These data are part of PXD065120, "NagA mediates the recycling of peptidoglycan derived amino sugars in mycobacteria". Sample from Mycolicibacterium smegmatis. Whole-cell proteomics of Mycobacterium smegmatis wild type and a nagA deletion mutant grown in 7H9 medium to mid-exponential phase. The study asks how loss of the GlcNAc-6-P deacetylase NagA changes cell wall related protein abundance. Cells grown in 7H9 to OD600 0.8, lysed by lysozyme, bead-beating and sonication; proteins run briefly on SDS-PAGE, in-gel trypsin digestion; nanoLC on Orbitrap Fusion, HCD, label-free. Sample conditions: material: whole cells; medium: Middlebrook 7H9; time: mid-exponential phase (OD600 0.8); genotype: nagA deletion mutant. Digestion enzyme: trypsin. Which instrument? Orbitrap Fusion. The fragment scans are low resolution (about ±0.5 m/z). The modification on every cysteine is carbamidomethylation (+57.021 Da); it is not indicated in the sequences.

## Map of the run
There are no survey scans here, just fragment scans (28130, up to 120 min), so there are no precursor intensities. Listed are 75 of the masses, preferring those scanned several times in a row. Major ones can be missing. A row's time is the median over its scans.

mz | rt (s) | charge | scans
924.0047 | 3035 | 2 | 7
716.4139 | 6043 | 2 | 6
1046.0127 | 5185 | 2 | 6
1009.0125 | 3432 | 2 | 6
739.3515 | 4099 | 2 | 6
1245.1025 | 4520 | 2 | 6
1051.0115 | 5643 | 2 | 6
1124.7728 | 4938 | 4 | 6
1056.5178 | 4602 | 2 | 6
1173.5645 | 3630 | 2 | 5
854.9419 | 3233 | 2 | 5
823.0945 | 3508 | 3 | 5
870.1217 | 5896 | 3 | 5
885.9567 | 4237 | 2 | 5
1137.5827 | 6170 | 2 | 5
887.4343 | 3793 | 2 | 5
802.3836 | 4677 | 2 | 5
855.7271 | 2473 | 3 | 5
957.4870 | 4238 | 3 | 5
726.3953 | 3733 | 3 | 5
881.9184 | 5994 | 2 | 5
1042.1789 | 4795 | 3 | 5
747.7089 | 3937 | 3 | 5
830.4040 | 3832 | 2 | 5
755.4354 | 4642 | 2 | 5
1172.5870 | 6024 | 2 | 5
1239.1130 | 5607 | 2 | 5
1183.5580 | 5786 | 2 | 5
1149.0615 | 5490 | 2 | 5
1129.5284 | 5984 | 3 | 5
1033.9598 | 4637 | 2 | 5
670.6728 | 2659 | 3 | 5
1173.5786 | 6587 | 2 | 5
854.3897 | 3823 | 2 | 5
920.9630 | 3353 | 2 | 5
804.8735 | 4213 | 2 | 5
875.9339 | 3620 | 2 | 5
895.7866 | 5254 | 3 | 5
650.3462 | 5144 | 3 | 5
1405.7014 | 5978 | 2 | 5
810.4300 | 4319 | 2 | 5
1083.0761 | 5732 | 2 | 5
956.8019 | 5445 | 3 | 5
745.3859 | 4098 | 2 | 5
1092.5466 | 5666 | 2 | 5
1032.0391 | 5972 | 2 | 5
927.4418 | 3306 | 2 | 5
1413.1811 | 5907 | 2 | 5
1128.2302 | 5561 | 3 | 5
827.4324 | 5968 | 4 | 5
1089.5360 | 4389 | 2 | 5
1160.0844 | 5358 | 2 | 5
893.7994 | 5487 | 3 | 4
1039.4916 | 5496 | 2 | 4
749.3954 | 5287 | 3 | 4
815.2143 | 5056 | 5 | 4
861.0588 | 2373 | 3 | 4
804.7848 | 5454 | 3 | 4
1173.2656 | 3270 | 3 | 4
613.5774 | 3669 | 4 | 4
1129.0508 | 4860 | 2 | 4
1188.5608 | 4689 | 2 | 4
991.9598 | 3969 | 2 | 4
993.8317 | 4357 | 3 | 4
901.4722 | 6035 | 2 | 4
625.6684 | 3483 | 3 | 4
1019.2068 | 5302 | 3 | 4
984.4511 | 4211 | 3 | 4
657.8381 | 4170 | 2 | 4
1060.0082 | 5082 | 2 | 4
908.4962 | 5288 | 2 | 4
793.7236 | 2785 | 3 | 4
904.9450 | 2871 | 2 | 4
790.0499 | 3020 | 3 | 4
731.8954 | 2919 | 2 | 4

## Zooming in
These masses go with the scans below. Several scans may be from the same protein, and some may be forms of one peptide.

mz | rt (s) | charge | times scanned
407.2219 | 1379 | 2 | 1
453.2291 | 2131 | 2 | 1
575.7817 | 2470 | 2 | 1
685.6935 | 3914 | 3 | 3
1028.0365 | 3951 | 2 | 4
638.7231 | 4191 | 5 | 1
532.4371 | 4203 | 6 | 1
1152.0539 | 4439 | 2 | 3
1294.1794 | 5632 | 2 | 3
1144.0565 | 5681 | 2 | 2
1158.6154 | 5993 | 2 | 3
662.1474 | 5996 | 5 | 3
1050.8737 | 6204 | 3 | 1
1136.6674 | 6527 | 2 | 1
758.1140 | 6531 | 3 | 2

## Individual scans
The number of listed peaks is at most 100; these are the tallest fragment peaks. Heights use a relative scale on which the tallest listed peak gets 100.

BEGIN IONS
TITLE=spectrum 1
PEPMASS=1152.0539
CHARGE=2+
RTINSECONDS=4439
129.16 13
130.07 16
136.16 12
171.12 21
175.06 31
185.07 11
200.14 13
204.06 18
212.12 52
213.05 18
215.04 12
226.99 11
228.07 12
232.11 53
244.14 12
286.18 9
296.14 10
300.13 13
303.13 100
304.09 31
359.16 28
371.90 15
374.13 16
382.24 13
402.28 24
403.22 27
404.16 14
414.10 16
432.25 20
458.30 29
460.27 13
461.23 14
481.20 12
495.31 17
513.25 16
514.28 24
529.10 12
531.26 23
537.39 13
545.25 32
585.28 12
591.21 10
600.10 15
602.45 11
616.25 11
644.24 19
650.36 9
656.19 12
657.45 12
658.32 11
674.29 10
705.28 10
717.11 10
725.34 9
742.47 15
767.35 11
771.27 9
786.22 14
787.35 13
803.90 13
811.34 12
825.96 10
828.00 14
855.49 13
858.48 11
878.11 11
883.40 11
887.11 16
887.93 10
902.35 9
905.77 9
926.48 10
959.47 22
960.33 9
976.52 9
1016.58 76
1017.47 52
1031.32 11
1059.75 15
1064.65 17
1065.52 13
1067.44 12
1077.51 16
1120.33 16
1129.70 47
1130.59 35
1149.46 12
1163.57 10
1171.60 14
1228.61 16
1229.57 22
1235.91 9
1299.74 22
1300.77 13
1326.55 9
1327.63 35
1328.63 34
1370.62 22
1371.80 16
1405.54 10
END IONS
Leading candidate: ACAVEPTGM[+15.9949]AAVLGGDEAEVLAR
Probability correct: 99%
Alternative assignments: none
Source protein: Malonyl CoA-acyl carrier protein transacylase (fabD, A0R0B2)
Ion assignments:
b_3: 303.13
y_10: 1016.58
b_2: 232.11
y_10 iso1: 1017.47
y_11: 1129.70
y_11 iso1: 1130.59
y_1: 175.06
y_4: 458.30
y_3: 359.16
b_4: 402.28
b_5: 531.26
y_9: 959.47
y_14: 1370.62
y_13: 1299.74
a_2: 204.06
b_5-H2O: 513.25
y_14 iso1: 1371.80
a_4: 374.13
y_18²⁺: 887.11
y_12: 1228.61
y_13 iso1: 1300.77
y_8: 902.35
b_14-H2O: 1326.55
a_10: 976.52
y_13²⁺: 650.36
y_9 iso1: 960.33

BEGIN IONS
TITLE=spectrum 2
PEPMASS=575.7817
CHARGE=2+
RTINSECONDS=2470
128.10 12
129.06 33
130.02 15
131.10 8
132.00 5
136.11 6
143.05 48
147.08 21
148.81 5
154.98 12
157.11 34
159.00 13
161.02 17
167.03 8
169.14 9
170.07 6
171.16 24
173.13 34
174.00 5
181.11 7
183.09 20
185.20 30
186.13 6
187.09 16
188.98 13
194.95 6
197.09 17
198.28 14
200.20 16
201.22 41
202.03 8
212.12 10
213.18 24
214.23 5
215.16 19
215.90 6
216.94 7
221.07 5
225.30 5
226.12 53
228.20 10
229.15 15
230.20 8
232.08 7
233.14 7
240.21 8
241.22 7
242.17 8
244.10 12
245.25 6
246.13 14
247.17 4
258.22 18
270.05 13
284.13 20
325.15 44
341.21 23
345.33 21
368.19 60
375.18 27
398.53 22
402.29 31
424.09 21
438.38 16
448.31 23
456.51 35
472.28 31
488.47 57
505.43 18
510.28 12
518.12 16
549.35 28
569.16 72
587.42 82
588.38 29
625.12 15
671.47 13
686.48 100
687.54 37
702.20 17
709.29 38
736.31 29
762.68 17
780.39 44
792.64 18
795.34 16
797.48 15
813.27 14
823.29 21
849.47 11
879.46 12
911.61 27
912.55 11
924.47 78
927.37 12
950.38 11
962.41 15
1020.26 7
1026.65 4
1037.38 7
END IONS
Leading candidate: EAGIACFGPTK
Probability correct: 90%
Alternative assignments: none
Source protein: Phosphoribosylamine--glycine ligase (purD, I7GFT2)
Ion assignments:
y_7: 780.39
b_2: 201.22
y_6: 709.29
a_2: 173.13
y_1-H2O: 129.06
y_4: 402.29
y_5: 549.35
y_1: 147.08
y_3: 345.33
b_2-H2O: 183.09
b_3: 258.22
y_9: 950.38
b_3-H2O: 240.21

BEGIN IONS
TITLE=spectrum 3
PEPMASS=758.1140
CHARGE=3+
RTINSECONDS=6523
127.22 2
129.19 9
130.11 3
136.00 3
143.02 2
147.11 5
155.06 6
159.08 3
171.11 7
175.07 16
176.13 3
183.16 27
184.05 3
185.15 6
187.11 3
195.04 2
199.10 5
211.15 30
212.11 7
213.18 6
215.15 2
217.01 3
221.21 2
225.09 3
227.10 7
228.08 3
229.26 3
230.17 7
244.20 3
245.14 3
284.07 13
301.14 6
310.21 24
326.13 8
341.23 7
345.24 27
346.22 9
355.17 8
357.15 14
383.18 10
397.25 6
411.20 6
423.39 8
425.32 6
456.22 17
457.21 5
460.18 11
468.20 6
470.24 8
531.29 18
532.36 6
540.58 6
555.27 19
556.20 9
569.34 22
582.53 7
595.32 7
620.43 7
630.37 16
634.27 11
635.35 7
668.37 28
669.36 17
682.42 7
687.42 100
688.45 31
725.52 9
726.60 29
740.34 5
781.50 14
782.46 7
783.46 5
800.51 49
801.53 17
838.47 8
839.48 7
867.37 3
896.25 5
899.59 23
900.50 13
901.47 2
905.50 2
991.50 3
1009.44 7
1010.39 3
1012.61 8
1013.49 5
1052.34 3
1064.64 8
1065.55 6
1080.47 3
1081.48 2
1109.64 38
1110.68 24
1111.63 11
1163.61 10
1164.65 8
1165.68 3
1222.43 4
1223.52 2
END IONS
Leading candidate: IGADLVVIGPEVPLVLGVADAVR
Probability correct: 99%
Alternative assignments: none
Source protein: Phosphoribosylamine--glycine ligase (purD, I7GFT2)
Ion assignments:
y_7: 687.42
y_8: 800.51
y_11: 1109.64
y_7 iso1: 688.45
b_7: 668.37
y_3: 345.24
y_11 iso1: 1110.68
y_9: 899.59
b_6: 569.34
y_11²⁺: 555.27
y_5: 531.29
y_8 iso1: 801.53
y_6: 630.37
y_1: 175.07
b_8: 781.50
b_4: 357.15
y_9 iso1: 900.50
y_4: 460.18
b_12: 1163.61
b_11: 1064.64
b_5: 470.24
b_12 iso1: 1164.65
b_9: 838.47
y_10: 1012.61
b_2: 171.11
b_11 iso1: 1065.55
y_5 iso1: 532.36
y_10 iso1: 1013.49

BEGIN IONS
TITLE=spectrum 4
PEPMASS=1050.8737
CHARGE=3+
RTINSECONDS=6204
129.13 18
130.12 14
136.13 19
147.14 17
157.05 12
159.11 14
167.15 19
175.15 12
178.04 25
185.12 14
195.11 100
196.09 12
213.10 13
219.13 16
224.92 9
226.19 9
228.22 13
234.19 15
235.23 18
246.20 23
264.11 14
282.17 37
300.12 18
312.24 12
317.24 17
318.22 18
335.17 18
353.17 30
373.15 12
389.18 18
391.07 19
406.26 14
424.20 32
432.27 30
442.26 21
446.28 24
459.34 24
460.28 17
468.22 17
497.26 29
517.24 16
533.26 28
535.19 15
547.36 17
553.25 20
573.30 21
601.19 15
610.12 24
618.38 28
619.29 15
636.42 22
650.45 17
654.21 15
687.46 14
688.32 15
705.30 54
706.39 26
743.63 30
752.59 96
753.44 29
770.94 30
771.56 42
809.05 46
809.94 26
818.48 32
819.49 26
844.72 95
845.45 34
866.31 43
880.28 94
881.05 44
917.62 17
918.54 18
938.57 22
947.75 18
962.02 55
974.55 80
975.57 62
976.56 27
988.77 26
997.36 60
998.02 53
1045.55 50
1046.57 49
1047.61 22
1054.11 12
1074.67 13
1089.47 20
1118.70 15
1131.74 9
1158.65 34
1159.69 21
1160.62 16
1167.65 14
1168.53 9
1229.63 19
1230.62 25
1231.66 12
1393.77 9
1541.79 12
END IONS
Leading candidate: GHSAAETIVAGHSVGEIAAYAIAGVISADDAVK
Probability correct: 99%
Alternative assignments: none
Source protein: Malonyl CoA-acyl carrier protein transacylase (fabD, A0R0B2)
Ion assignments:
b_2: 195.11
b_16²⁺: 752.59
b_18²⁺: 844.72
b_19²⁺: 880.28
y_10: 974.55
y_10 iso1: 975.57
b_21²⁺: 997.36
y_7: 705.30
y_11: 1045.55
b_17²⁺: 809.05
b_9: 866.31
b_3: 282.17
b_27³⁺: 845.45
y_12: 1158.65
b_5: 424.20
y_8: 818.48
b_4: 353.17
y_4: 432.27
y_6: 618.38
y_7 iso1: 706.39
y_2: 246.20
y_12 iso1: 1159.69
b_6: 553.25
y_13: 1229.63
imm(Y): 136.13
a_2: 167.15
y_1-H2O: 129.13
b_4-H2O: 335.17
y_19²⁺ or y_9: 917.62
y_1: 147.14
y_3: 317.24
y_5: 547.36
y_7-NH3 or b_15²⁺: 688.32
b_6-H2O: 535.19
b_7: 654.21
y_3²⁺: 159.11
b_3-H2O: 264.11
y_2-H2O: 228.22

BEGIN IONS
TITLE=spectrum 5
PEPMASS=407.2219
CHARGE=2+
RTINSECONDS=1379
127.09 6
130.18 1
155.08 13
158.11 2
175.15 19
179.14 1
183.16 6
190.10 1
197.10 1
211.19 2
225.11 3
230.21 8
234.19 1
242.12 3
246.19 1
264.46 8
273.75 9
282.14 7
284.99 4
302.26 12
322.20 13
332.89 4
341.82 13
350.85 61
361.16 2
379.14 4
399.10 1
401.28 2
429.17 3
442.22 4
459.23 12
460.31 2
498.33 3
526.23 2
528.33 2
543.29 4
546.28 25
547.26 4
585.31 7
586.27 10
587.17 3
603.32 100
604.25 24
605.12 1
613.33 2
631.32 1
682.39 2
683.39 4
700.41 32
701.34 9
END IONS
Leading candidate: LPGSHFR
Probability correct: 99%
Alternative assignments: none
Source protein: Phosphoribosylamine--glycine ligase (purD, I7GFT2)
Ion assignments:
y_5: 603.32
y_6²⁺: 350.85
y_6: 700.41
y_4: 546.28
y_5 iso1: 604.25
y_1: 175.15
y_2: 322.20
y_6-H2O²⁺: 341.82
y_5²⁺: 302.26
y_3: 459.23
y_5-NH3: 586.27
y_6 iso1: 701.34
y_4²⁺: 273.75
y_5-H2O: 585.31
a_2: 183.16
y_3-NH3: 442.22
y_4 iso1: 547.26
y_6-NH3: 683.39
y_5-NH3 iso1: 587.17
y_3 iso1: 460.31
y_6-H2O: 682.39
b_2: 211.19

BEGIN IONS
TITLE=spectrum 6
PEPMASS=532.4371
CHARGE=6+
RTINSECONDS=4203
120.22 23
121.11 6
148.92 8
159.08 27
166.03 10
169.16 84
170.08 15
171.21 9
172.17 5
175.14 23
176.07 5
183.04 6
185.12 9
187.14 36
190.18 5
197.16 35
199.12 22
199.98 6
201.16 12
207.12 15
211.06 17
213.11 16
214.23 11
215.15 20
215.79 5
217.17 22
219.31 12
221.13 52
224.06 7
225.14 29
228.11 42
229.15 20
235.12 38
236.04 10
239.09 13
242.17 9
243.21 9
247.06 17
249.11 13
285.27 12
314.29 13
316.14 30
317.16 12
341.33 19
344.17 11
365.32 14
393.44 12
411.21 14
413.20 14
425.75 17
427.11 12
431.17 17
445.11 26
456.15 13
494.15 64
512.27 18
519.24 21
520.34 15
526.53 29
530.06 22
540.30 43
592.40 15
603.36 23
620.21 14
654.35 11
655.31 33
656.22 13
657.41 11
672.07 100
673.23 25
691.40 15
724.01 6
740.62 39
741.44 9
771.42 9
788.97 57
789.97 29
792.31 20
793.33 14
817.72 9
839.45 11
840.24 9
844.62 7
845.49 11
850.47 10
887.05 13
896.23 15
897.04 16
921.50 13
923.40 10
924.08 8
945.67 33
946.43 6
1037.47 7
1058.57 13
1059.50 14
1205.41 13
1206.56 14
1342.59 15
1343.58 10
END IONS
Leading candidate: VQLDTDVPVFSVVLTPHHFHEHDEHVR
Probability correct: 99%
Alternative assignments: none
Source protein: 6,7-dimethyl-8-ribityllumazine synthase (ribH, A0R6M2)
Ion assignments:
y_10²⁺: 672.07
y_12²⁺: 788.97
y_4: 540.30
b_2: 228.11
y_11²⁺: 740.62
y_5: 655.31
y_15²⁺: 945.67
imm(F): 120.22
y_9²⁺: 603.36
y_1: 175.14
y_6: 792.31
b_3: 341.33
b_2-NH3: 211.06
b_13-H2O²⁺: 691.40
y_14²⁺: 896.23
y_10: 1342.59
y_3: 411.21
y_8: 1058.57
b_4: 456.15
y_9: 1205.41
y_5 iso1: 656.22
y_7: 921.50
b_6-H2O: 654.35
y_13²⁺: 839.45
b_8-H2O: 850.47
y_10 iso1: 1343.58
b_7: 771.42

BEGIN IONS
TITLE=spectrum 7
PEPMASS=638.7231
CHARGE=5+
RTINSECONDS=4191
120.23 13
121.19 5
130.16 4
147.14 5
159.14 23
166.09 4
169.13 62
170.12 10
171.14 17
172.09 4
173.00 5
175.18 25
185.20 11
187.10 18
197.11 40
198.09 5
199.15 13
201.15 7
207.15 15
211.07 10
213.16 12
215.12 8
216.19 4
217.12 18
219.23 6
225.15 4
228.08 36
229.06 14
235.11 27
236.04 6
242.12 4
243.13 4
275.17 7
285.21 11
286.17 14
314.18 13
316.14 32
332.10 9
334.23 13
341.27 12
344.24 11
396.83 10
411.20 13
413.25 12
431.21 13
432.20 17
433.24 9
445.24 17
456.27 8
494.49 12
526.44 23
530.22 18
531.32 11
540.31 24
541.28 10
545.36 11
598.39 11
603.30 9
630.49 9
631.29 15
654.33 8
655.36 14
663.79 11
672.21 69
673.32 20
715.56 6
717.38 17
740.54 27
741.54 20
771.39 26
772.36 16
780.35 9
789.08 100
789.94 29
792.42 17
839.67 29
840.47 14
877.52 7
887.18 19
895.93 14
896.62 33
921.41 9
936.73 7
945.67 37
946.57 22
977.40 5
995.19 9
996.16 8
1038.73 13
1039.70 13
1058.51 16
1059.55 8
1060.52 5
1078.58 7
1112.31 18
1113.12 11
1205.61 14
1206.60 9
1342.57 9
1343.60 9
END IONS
Same neutral mass as scan 6, in a different charge state and at about the same time. Recurring here: that scan's y_9, y_9²⁺, y_10, y_11²⁺, y_12²⁺, y_13²⁺, y_14²⁺ and y_15²⁺.
Leading candidate: VQLDTDVPVFSVVLTPHHFHEHDEHVR
Probability correct: 99%
Alternative assignments: none
Source protein: 6,7-dimethyl-8-ribityllumazine synthase (ribH, A0R6M2)
Ion assignments:
y_12²⁺: 789.08
b_6: 672.21
y_15²⁺: 945.67
b_2: 228.08
y_13²⁺: 839.67
y_11²⁺: 740.54
b_7: 771.39
y_1: 175.18
y_4: 540.31
b_6 iso1: 673.32
y_18²⁺: 1112.31
y_6: 792.42
y_8: 1058.51
b_7 iso1: 772.36
y_14²⁺: 895.93
y_5: 655.36
y_9: 1205.61
imm(F): 120.23
y_3: 411.20
y_17²⁺: 1038.73
b_3: 341.27
y_4 iso1: 541.28
y_6²⁺: 396.83
b_2-NH3: 211.07
y_7: 921.41
y_10 iso1: 1343.60
y_10: 1342.57
y_9²⁺: 603.30
y_9 iso1: 1206.60
y_16²⁺: 995.19
b_4: 456.27
y_8 iso1: 1059.55
b_6-H2O: 654.33

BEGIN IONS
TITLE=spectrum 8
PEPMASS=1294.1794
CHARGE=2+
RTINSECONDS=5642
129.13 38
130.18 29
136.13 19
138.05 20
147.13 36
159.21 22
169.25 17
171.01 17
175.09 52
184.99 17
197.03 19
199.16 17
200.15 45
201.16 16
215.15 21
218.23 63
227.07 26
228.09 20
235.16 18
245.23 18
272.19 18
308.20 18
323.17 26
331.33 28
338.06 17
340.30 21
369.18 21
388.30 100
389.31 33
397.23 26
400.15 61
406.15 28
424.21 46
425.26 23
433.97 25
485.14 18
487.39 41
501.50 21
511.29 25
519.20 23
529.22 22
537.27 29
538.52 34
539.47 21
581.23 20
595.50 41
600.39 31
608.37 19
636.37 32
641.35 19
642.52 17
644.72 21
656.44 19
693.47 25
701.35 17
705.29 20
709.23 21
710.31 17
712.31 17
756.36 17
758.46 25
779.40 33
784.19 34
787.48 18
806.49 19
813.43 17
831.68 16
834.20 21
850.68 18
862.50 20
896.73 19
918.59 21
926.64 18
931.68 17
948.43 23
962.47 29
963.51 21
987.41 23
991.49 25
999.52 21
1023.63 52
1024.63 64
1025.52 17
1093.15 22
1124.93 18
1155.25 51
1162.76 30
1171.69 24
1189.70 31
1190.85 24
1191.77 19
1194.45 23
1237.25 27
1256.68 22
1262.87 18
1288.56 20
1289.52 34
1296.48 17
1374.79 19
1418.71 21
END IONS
Leading candidate: DRFQNAESAGIVEFPPAGTLVGIAK
Probability correct: 99%
Alternative assignments: none
Source protein: Malonyl CoA-acyl carrier protein transacylase (fabD, A0R0B2)
Ion assignments:
y_4: 388.30
y_2: 218.23
y_11: 1023.63
y_2-H2O: 200.15
y_5: 487.39
y_1-H2O: 129.13
y_1: 147.13
y_4 iso1: 389.31
y_6: 600.39
b_11: 1189.70
y_3: 331.33
y_8: 758.46
a_9: 991.49
b_11 iso1: 1190.85
b_8: 948.43
b_4-H2O: 529.22
y_10: 926.64
b_2: 272.19
y_7: 701.35

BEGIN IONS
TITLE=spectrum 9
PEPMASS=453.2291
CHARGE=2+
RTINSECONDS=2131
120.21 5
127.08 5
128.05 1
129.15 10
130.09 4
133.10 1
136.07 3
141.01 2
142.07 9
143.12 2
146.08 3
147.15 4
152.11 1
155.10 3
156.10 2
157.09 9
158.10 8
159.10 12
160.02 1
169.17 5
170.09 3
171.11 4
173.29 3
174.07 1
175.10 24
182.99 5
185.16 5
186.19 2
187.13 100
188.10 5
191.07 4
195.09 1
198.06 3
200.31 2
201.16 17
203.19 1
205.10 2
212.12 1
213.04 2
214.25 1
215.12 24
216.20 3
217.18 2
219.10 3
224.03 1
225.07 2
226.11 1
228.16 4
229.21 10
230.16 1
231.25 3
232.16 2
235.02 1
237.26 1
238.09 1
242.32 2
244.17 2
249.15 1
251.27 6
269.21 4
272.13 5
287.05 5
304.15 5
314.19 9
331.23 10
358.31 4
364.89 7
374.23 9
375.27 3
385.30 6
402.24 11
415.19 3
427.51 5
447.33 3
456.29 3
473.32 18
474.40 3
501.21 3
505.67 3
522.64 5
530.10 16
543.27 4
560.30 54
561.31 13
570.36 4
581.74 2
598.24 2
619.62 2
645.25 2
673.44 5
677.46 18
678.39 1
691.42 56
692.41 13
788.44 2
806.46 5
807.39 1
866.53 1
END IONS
Leading candidate: DVMSAAGVR
Probability correct: 99%
Alternative assignments: none
Source protein: Phosphoribosylamine--glycine ligase (purD, I7GFT2)
Ion assignments:
a_2: 187.13
y_7: 691.42
y_6: 560.30
b_2: 215.12
y_1: 175.10
y_5: 473.32
y_6 iso1: 561.31
y_7 iso1: 692.41
y_4: 402.24
y_3: 331.23
y_3-NH3: 314.19
y_1-H2O: 157.09
y_4-NH3: 385.30
y_7-H2O: 673.44
y_6-NH3: 543.27
y_5-NH3: 456.29
y_5 iso1: 474.40
b_4-H2O: 415.19

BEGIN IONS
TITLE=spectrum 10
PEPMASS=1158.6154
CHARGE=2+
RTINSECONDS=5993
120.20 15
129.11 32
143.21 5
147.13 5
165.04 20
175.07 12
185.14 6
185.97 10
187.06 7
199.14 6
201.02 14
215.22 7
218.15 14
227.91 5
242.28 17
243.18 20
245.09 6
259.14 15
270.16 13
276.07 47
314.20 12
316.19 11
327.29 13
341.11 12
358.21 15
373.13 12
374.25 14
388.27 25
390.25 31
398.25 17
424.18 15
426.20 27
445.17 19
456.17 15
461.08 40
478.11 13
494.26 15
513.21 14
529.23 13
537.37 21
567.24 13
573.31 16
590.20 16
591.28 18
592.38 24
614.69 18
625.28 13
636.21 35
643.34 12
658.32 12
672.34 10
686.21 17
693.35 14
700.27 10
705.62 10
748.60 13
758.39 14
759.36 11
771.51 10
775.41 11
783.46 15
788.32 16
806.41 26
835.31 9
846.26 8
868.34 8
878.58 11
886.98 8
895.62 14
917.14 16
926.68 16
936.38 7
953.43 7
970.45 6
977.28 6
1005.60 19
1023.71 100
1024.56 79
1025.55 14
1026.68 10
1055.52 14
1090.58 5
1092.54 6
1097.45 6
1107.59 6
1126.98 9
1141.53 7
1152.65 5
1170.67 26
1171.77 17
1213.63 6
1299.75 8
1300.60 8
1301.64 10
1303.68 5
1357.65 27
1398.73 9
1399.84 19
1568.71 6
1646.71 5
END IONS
Compared with scan 8, this peptide measures about 271.13 Da lighter. Recurring here: scan 8's y_1, y_2, y_4, y_8, y_10 and y_11.
Leading candidate: FQNAESAGIVEFPPAGTLVGIAK
Probability correct: 99%
Alternative assignments: none
Source protein: Malonyl CoA-acyl carrier protein transacylase (fabD, A0R0B2)
Ion assignments:
y_11: 1023.71
y_11 iso1: 1024.56
b_2: 276.07
b_4: 461.08
y_1-H2O: 129.11
b_3: 390.25
y_12: 1170.67
y_4: 388.27
y_11-H2O: 1005.60
y_12 iso1: 1171.77
b_5: 590.20
y_10: 926.68
b_5-NH3: 573.31
b_8-NH3: 788.32
b_2-NH3: 259.14
y_8: 758.39
y_2: 218.15
y_2-NH3: 201.02
b_3-NH3: 373.13
y_3-NH3: 314.20
y_14: 1398.73
y_13 iso1: 1300.60
y_13: 1299.75
y_16: 1568.71
y_12-H2O: 1152.65
y_1: 147.13

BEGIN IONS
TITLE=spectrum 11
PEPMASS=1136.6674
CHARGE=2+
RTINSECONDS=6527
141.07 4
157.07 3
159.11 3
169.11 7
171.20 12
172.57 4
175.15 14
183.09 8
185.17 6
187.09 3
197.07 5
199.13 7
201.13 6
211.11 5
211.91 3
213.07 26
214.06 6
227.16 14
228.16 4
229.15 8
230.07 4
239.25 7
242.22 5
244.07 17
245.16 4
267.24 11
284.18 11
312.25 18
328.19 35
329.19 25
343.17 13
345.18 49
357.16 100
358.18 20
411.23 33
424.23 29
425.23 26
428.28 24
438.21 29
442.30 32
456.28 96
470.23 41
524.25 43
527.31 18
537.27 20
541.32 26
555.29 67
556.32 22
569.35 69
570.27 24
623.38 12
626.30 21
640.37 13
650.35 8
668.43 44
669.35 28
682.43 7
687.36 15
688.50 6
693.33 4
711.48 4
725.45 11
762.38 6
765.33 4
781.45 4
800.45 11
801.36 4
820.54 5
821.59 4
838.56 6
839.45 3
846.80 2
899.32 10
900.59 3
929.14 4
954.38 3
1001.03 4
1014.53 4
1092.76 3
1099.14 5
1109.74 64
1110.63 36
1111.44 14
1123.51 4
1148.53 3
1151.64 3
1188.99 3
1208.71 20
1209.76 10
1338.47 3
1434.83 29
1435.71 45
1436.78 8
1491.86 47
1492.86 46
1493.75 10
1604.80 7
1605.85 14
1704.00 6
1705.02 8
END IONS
Same neutral mass as scan 3, at another charge and at about the same time. Shared peaks include that scan's b_8, b_9, y_1, y_3, y_7, y_8, y_11 and y_11²⁺.
Leading candidate: IGADLVVIGPEVPLVLGVADAVR
Probability correct: 99%
Alternative assignments: none
Source protein: Phosphoribosylamine--glycine ligase (purD, I7GFT2)
Ion assignments:
b_4: 357.16
b_6: 569.35
y_11²⁺: 555.29
y_11: 1109.74
y_3: 345.18
y_15: 1491.86
y_15 iso1: 1492.86
b_7: 668.43
b_5: 470.23
y_11 iso1: 1110.63
y_3-NH3: 328.19
a_5: 442.30
y_14: 1434.83
a_6: 541.32
b_6 iso1: 570.27
b_4 iso1: 358.18
y_12: 1208.71
y_7: 687.36
y_1: 175.15
a_7: 640.37
b_2: 171.20
y_8: 800.45
y_12 iso1: 1209.76
b_7-H2O: 650.35
y_16: 1604.80
y_7 iso1: 688.50
b_9: 838.56
y_17: 1704.00
b_9-H2O: 820.54
b_3: 242.22
y_8 iso1: 801.36
b_8: 781.45
y_1-H2O: 157.07
b_9 iso1: 839.45

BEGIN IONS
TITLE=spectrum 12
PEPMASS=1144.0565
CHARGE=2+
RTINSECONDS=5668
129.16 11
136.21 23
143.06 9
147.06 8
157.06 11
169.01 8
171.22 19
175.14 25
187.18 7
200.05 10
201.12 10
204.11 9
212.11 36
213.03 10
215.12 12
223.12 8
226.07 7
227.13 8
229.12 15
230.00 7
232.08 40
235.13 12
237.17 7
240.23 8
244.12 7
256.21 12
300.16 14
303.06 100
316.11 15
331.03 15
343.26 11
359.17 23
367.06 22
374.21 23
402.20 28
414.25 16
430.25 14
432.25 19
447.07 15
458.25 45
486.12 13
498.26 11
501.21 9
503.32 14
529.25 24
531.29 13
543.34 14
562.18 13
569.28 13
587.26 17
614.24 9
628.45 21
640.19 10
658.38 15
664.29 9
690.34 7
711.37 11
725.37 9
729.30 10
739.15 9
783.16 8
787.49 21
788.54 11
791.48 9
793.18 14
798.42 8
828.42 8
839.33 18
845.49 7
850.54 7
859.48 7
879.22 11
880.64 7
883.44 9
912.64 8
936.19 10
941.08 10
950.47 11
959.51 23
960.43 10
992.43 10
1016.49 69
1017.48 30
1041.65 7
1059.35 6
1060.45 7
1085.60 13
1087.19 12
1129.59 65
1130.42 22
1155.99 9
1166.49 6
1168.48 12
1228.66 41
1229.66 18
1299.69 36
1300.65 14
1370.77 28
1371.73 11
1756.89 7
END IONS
Relative to scan 1, this peptide measures about 15.99 Da lighter. The peaks in common include scan 1's y_3, y_4, y_9, y_10, y_11, y_12, y_13 and y_14. Shifted by that mass, divided by the ion's charge: that scan's y_18²⁺ to 879.22.
Leading candidate: ACAVEPTGMAAVLGGDEAEVLAR
Probability correct: 99%
Alternative assignments: none
Source protein: Malonyl CoA-acyl carrier protein transacylase (fabD, A0R0B2)
Ion assignments:
b_3: 303.06
y_10: 1016.49
y_11: 1129.59
y_4: 458.25
y_12: 1228.66
b_2: 232.08
y_13: 1299.69
y_10 iso1: 1017.48
b_4: 402.20
y_14: 1370.77
y_1: 175.14
y_3: 359.17
y_9: 959.51
a_4: 374.21
y_11 iso1: 1130.42
y_7: 787.49
y_12 iso1: 1229.66
y_5: 587.26
y_6: 658.38
y_2-NH3: 229.12
y_13 iso1: 1300.65
a_5: 503.32
b_5: 531.29
y_14 iso1: 1371.73
y_1-H2O: 157.06
b_7-H2O: 711.37
y_18²⁺: 879.22
y_7 iso1: 788.54
b_7: 729.30
a_2: 204.11
y_18: 1756.89
b_11-H2O: 1041.65
b_11: 1059.35

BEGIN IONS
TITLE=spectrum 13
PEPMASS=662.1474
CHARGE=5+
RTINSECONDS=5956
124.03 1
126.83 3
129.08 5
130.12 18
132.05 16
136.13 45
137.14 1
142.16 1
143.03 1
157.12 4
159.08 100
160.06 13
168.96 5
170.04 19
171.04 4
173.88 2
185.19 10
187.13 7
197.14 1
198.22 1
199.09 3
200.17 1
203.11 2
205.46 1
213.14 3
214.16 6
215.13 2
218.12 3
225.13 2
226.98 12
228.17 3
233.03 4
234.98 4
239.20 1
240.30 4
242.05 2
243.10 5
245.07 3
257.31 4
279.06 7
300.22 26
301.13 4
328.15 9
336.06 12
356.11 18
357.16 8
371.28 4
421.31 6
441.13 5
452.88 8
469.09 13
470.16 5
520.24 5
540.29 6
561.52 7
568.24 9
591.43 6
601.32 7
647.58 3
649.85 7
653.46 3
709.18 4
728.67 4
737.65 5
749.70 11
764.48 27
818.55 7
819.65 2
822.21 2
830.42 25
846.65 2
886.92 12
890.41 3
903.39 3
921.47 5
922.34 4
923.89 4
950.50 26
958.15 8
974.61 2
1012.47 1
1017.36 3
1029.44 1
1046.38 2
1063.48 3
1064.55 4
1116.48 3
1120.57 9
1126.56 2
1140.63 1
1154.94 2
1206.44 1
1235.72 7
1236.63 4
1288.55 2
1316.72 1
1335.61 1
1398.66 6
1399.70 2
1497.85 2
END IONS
Relative to scan 4, this peptide measures about 156.10 Da heavier. Shared peaks include scan 4's y_3²⁺, y_8 and y_10. Moved by the same mass, divided by the ion's charge: scan 4's b_16²⁺ to 830.42 (b_17²⁺ here), b_17²⁺ to 886.92 (b_18²⁺ here).
Leading candidate: RGHSAAETIVAGHSVGEIAAYAIAGVISADDAVK
Probability correct: 90%
Alternative assignments: none
Source protein: Malonyl CoA-acyl carrier protein transacylase (fabD, A0R0B2)
Ion assignments:
y_3²⁺: 159.08
imm(Y): 136.13
y_3-NH3: 300.22
b_17²⁺: 830.42
y_1-NH3: 130.12
b_18²⁺: 886.92
b_20²⁺ or y_20-H2O²⁺: 958.15
y_8: 818.55
y_6-NH3: 601.32
b_2: 214.16
y_10: 974.61
y_8 iso1: 819.65

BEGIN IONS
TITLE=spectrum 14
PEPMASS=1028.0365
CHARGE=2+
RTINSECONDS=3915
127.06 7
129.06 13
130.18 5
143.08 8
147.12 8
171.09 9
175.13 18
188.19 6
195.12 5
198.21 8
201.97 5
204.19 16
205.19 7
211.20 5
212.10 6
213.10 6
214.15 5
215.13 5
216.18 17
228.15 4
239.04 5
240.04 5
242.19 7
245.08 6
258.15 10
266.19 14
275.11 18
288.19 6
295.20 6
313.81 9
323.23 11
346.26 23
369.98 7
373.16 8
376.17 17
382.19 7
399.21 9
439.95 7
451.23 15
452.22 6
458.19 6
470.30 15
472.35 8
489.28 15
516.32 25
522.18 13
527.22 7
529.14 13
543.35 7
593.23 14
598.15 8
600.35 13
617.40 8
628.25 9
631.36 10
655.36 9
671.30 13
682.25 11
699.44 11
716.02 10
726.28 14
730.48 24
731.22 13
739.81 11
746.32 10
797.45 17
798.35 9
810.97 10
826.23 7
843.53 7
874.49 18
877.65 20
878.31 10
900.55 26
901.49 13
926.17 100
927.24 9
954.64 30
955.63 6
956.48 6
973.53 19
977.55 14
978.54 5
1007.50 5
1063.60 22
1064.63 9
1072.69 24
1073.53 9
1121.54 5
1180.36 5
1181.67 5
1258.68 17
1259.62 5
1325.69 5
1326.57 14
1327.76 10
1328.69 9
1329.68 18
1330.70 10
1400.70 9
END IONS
Leading candidate: FGPPAGQAAWVVKDDGLAAGK
Probability correct: 99%
Alternative assignments: none
Source protein: Phosphoribosylamine--glycine ligase (purD, I7GFT2)
Ion assignments:
y_19²⁺: 926.17
y_20²⁺: 954.64
y_6: 516.32
y_11: 1072.69
y_4: 346.26
y_18²⁺: 877.65
y_10: 973.53
y_13: 1329.68
y_9: 874.49
y_3: 275.11
y_12: 1258.68
b_9: 797.45
y_2: 204.19
b_5: 470.30
b_8: 726.28
y_13 iso1: 1330.70
y_7: 631.36
y_3-NH3: 258.15
y_8: 746.32
b_7: 655.36
y_11 iso1: 1073.53
b_9 iso1: 798.35
b_4: 399.21
y_14: 1400.70
y_1: 147.12
b_6: 527.22
b_4-NH3: 382.19
y_12 iso1: 1259.62
b_12: 1181.67

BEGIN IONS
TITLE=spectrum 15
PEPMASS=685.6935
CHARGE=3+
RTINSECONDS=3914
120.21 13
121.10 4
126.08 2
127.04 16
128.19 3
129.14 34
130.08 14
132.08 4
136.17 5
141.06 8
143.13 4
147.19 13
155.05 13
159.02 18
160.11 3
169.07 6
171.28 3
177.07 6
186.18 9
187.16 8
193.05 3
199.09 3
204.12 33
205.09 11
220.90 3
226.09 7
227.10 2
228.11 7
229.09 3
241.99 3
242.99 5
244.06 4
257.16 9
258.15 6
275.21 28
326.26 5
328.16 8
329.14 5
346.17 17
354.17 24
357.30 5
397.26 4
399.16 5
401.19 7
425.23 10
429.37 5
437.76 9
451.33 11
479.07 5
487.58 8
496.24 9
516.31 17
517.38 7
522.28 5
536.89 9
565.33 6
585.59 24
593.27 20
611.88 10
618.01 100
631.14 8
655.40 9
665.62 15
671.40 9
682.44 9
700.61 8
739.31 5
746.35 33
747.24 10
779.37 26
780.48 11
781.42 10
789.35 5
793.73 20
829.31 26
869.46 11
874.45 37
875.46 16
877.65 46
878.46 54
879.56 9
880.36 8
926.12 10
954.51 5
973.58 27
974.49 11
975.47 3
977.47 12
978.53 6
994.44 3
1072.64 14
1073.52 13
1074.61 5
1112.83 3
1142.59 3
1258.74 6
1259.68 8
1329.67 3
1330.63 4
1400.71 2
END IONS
Same neutral mass as scan 14, at another charge and at about the same time. The peaks in common include scan 14's y_10, y_11, y_12, y_13, y_14, y_18²⁺, y_19²⁺ and y_20²⁺.
Leading candidate: FGPPAGQAAWVVKDDGLAAGK
Probability correct: 99%
Alternative assignments: none
Source protein: Phosphoribosylamine--glycine ligase (purD, I7GFT2)
Ion assignments:
y_19³⁺: 618.01
y_18²⁺: 877.65
y_9: 874.45
y_1-H2O: 129.14
y_8: 746.35
y_2: 204.12
y_3: 275.21
y_10: 973.58
b_9-H2O: 779.37
y_17²⁺: 829.31
y_18³⁺: 585.59
y_16²⁺: 793.73
imm(W): 159.02
y_4: 346.17
y_6: 516.31
y_9 iso1: 875.46
y_13²⁺: 665.62
y_11: 1072.64
y_1: 147.19
y_10 iso1: 974.49
b_9-H2O iso1: 780.48
y_8 iso1: 747.24
y_19²⁺: 926.12
b_7 or b_13²⁺: 655.40
y_2-H2O: 186.18
y_9²⁺: 437.76
y_3-H2O: 257.16
y_11²⁺: 536.89
y_4-H2O or b_7²⁺: 328.16
y_6 iso1: 517.38
y_12: 1258.74
a_2: 177.07
y_20²⁺: 954.51
b_4: 399.16
y_13: 1329.67
y_14: 1400.71

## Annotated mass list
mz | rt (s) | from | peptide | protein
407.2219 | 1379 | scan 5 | LPGSHFR | purD
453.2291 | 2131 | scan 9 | DVMSAAGVR | purD
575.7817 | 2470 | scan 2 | EAGIACFGPTK | purD
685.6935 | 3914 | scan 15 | FGPPAGQAAWVVKDDGLAAGK | purD
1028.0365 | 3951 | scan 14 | FGPPAGQAAWVVKDDGLAAGK | purD
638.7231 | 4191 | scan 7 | VQLDTDVPVFSVVLTPHHFHEHDEHVR | ribH
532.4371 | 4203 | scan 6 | VQLDTDVPVFSVVLTPHHFHEHDEHVR | ribH
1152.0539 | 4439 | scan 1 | ACAVEPTGM[+15.9949]AAVLGGDEAEVLAR | fabD
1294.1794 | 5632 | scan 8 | DRFQNAESAGIVEFPPAGTLVGIAK | fabD
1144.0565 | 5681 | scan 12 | ACAVEPTGMAAVLGGDEAEVLAR | fabD
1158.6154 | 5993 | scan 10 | FQNAESAGIVEFPPAGTLVGIAK | fabD
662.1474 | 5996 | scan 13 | RGHSAAETIVAGHSVGEIAAYAIAGVISADDAVK | fabD
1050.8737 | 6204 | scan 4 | GHSAAETIVAGHSVGEIAAYAIAGVISADDAVK | fabD
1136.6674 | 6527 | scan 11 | IGADLVVIGPEVPLVLGVADAVR | purD
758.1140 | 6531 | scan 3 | IGADLVVIGPEVPLVLGVADAVR | purD

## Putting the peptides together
- Scans 1, 4, 8, 10, 12 and 13: 5 peptides of Malonyl CoA-acyl carrier protein transacylase (fabD, A0R0B2). These scans cover residues 62-95, 107-129 and 243-267 of its 290 residues.
- Scans 2, 3, 5, 9, 11, 14 and 15: 5 peptides of Phosphoribosylamine--glycine ligase (purD, I7GFT2). These scans cover residues 61-94, 108-116, 136-156 and 402-408 of its 422 residues.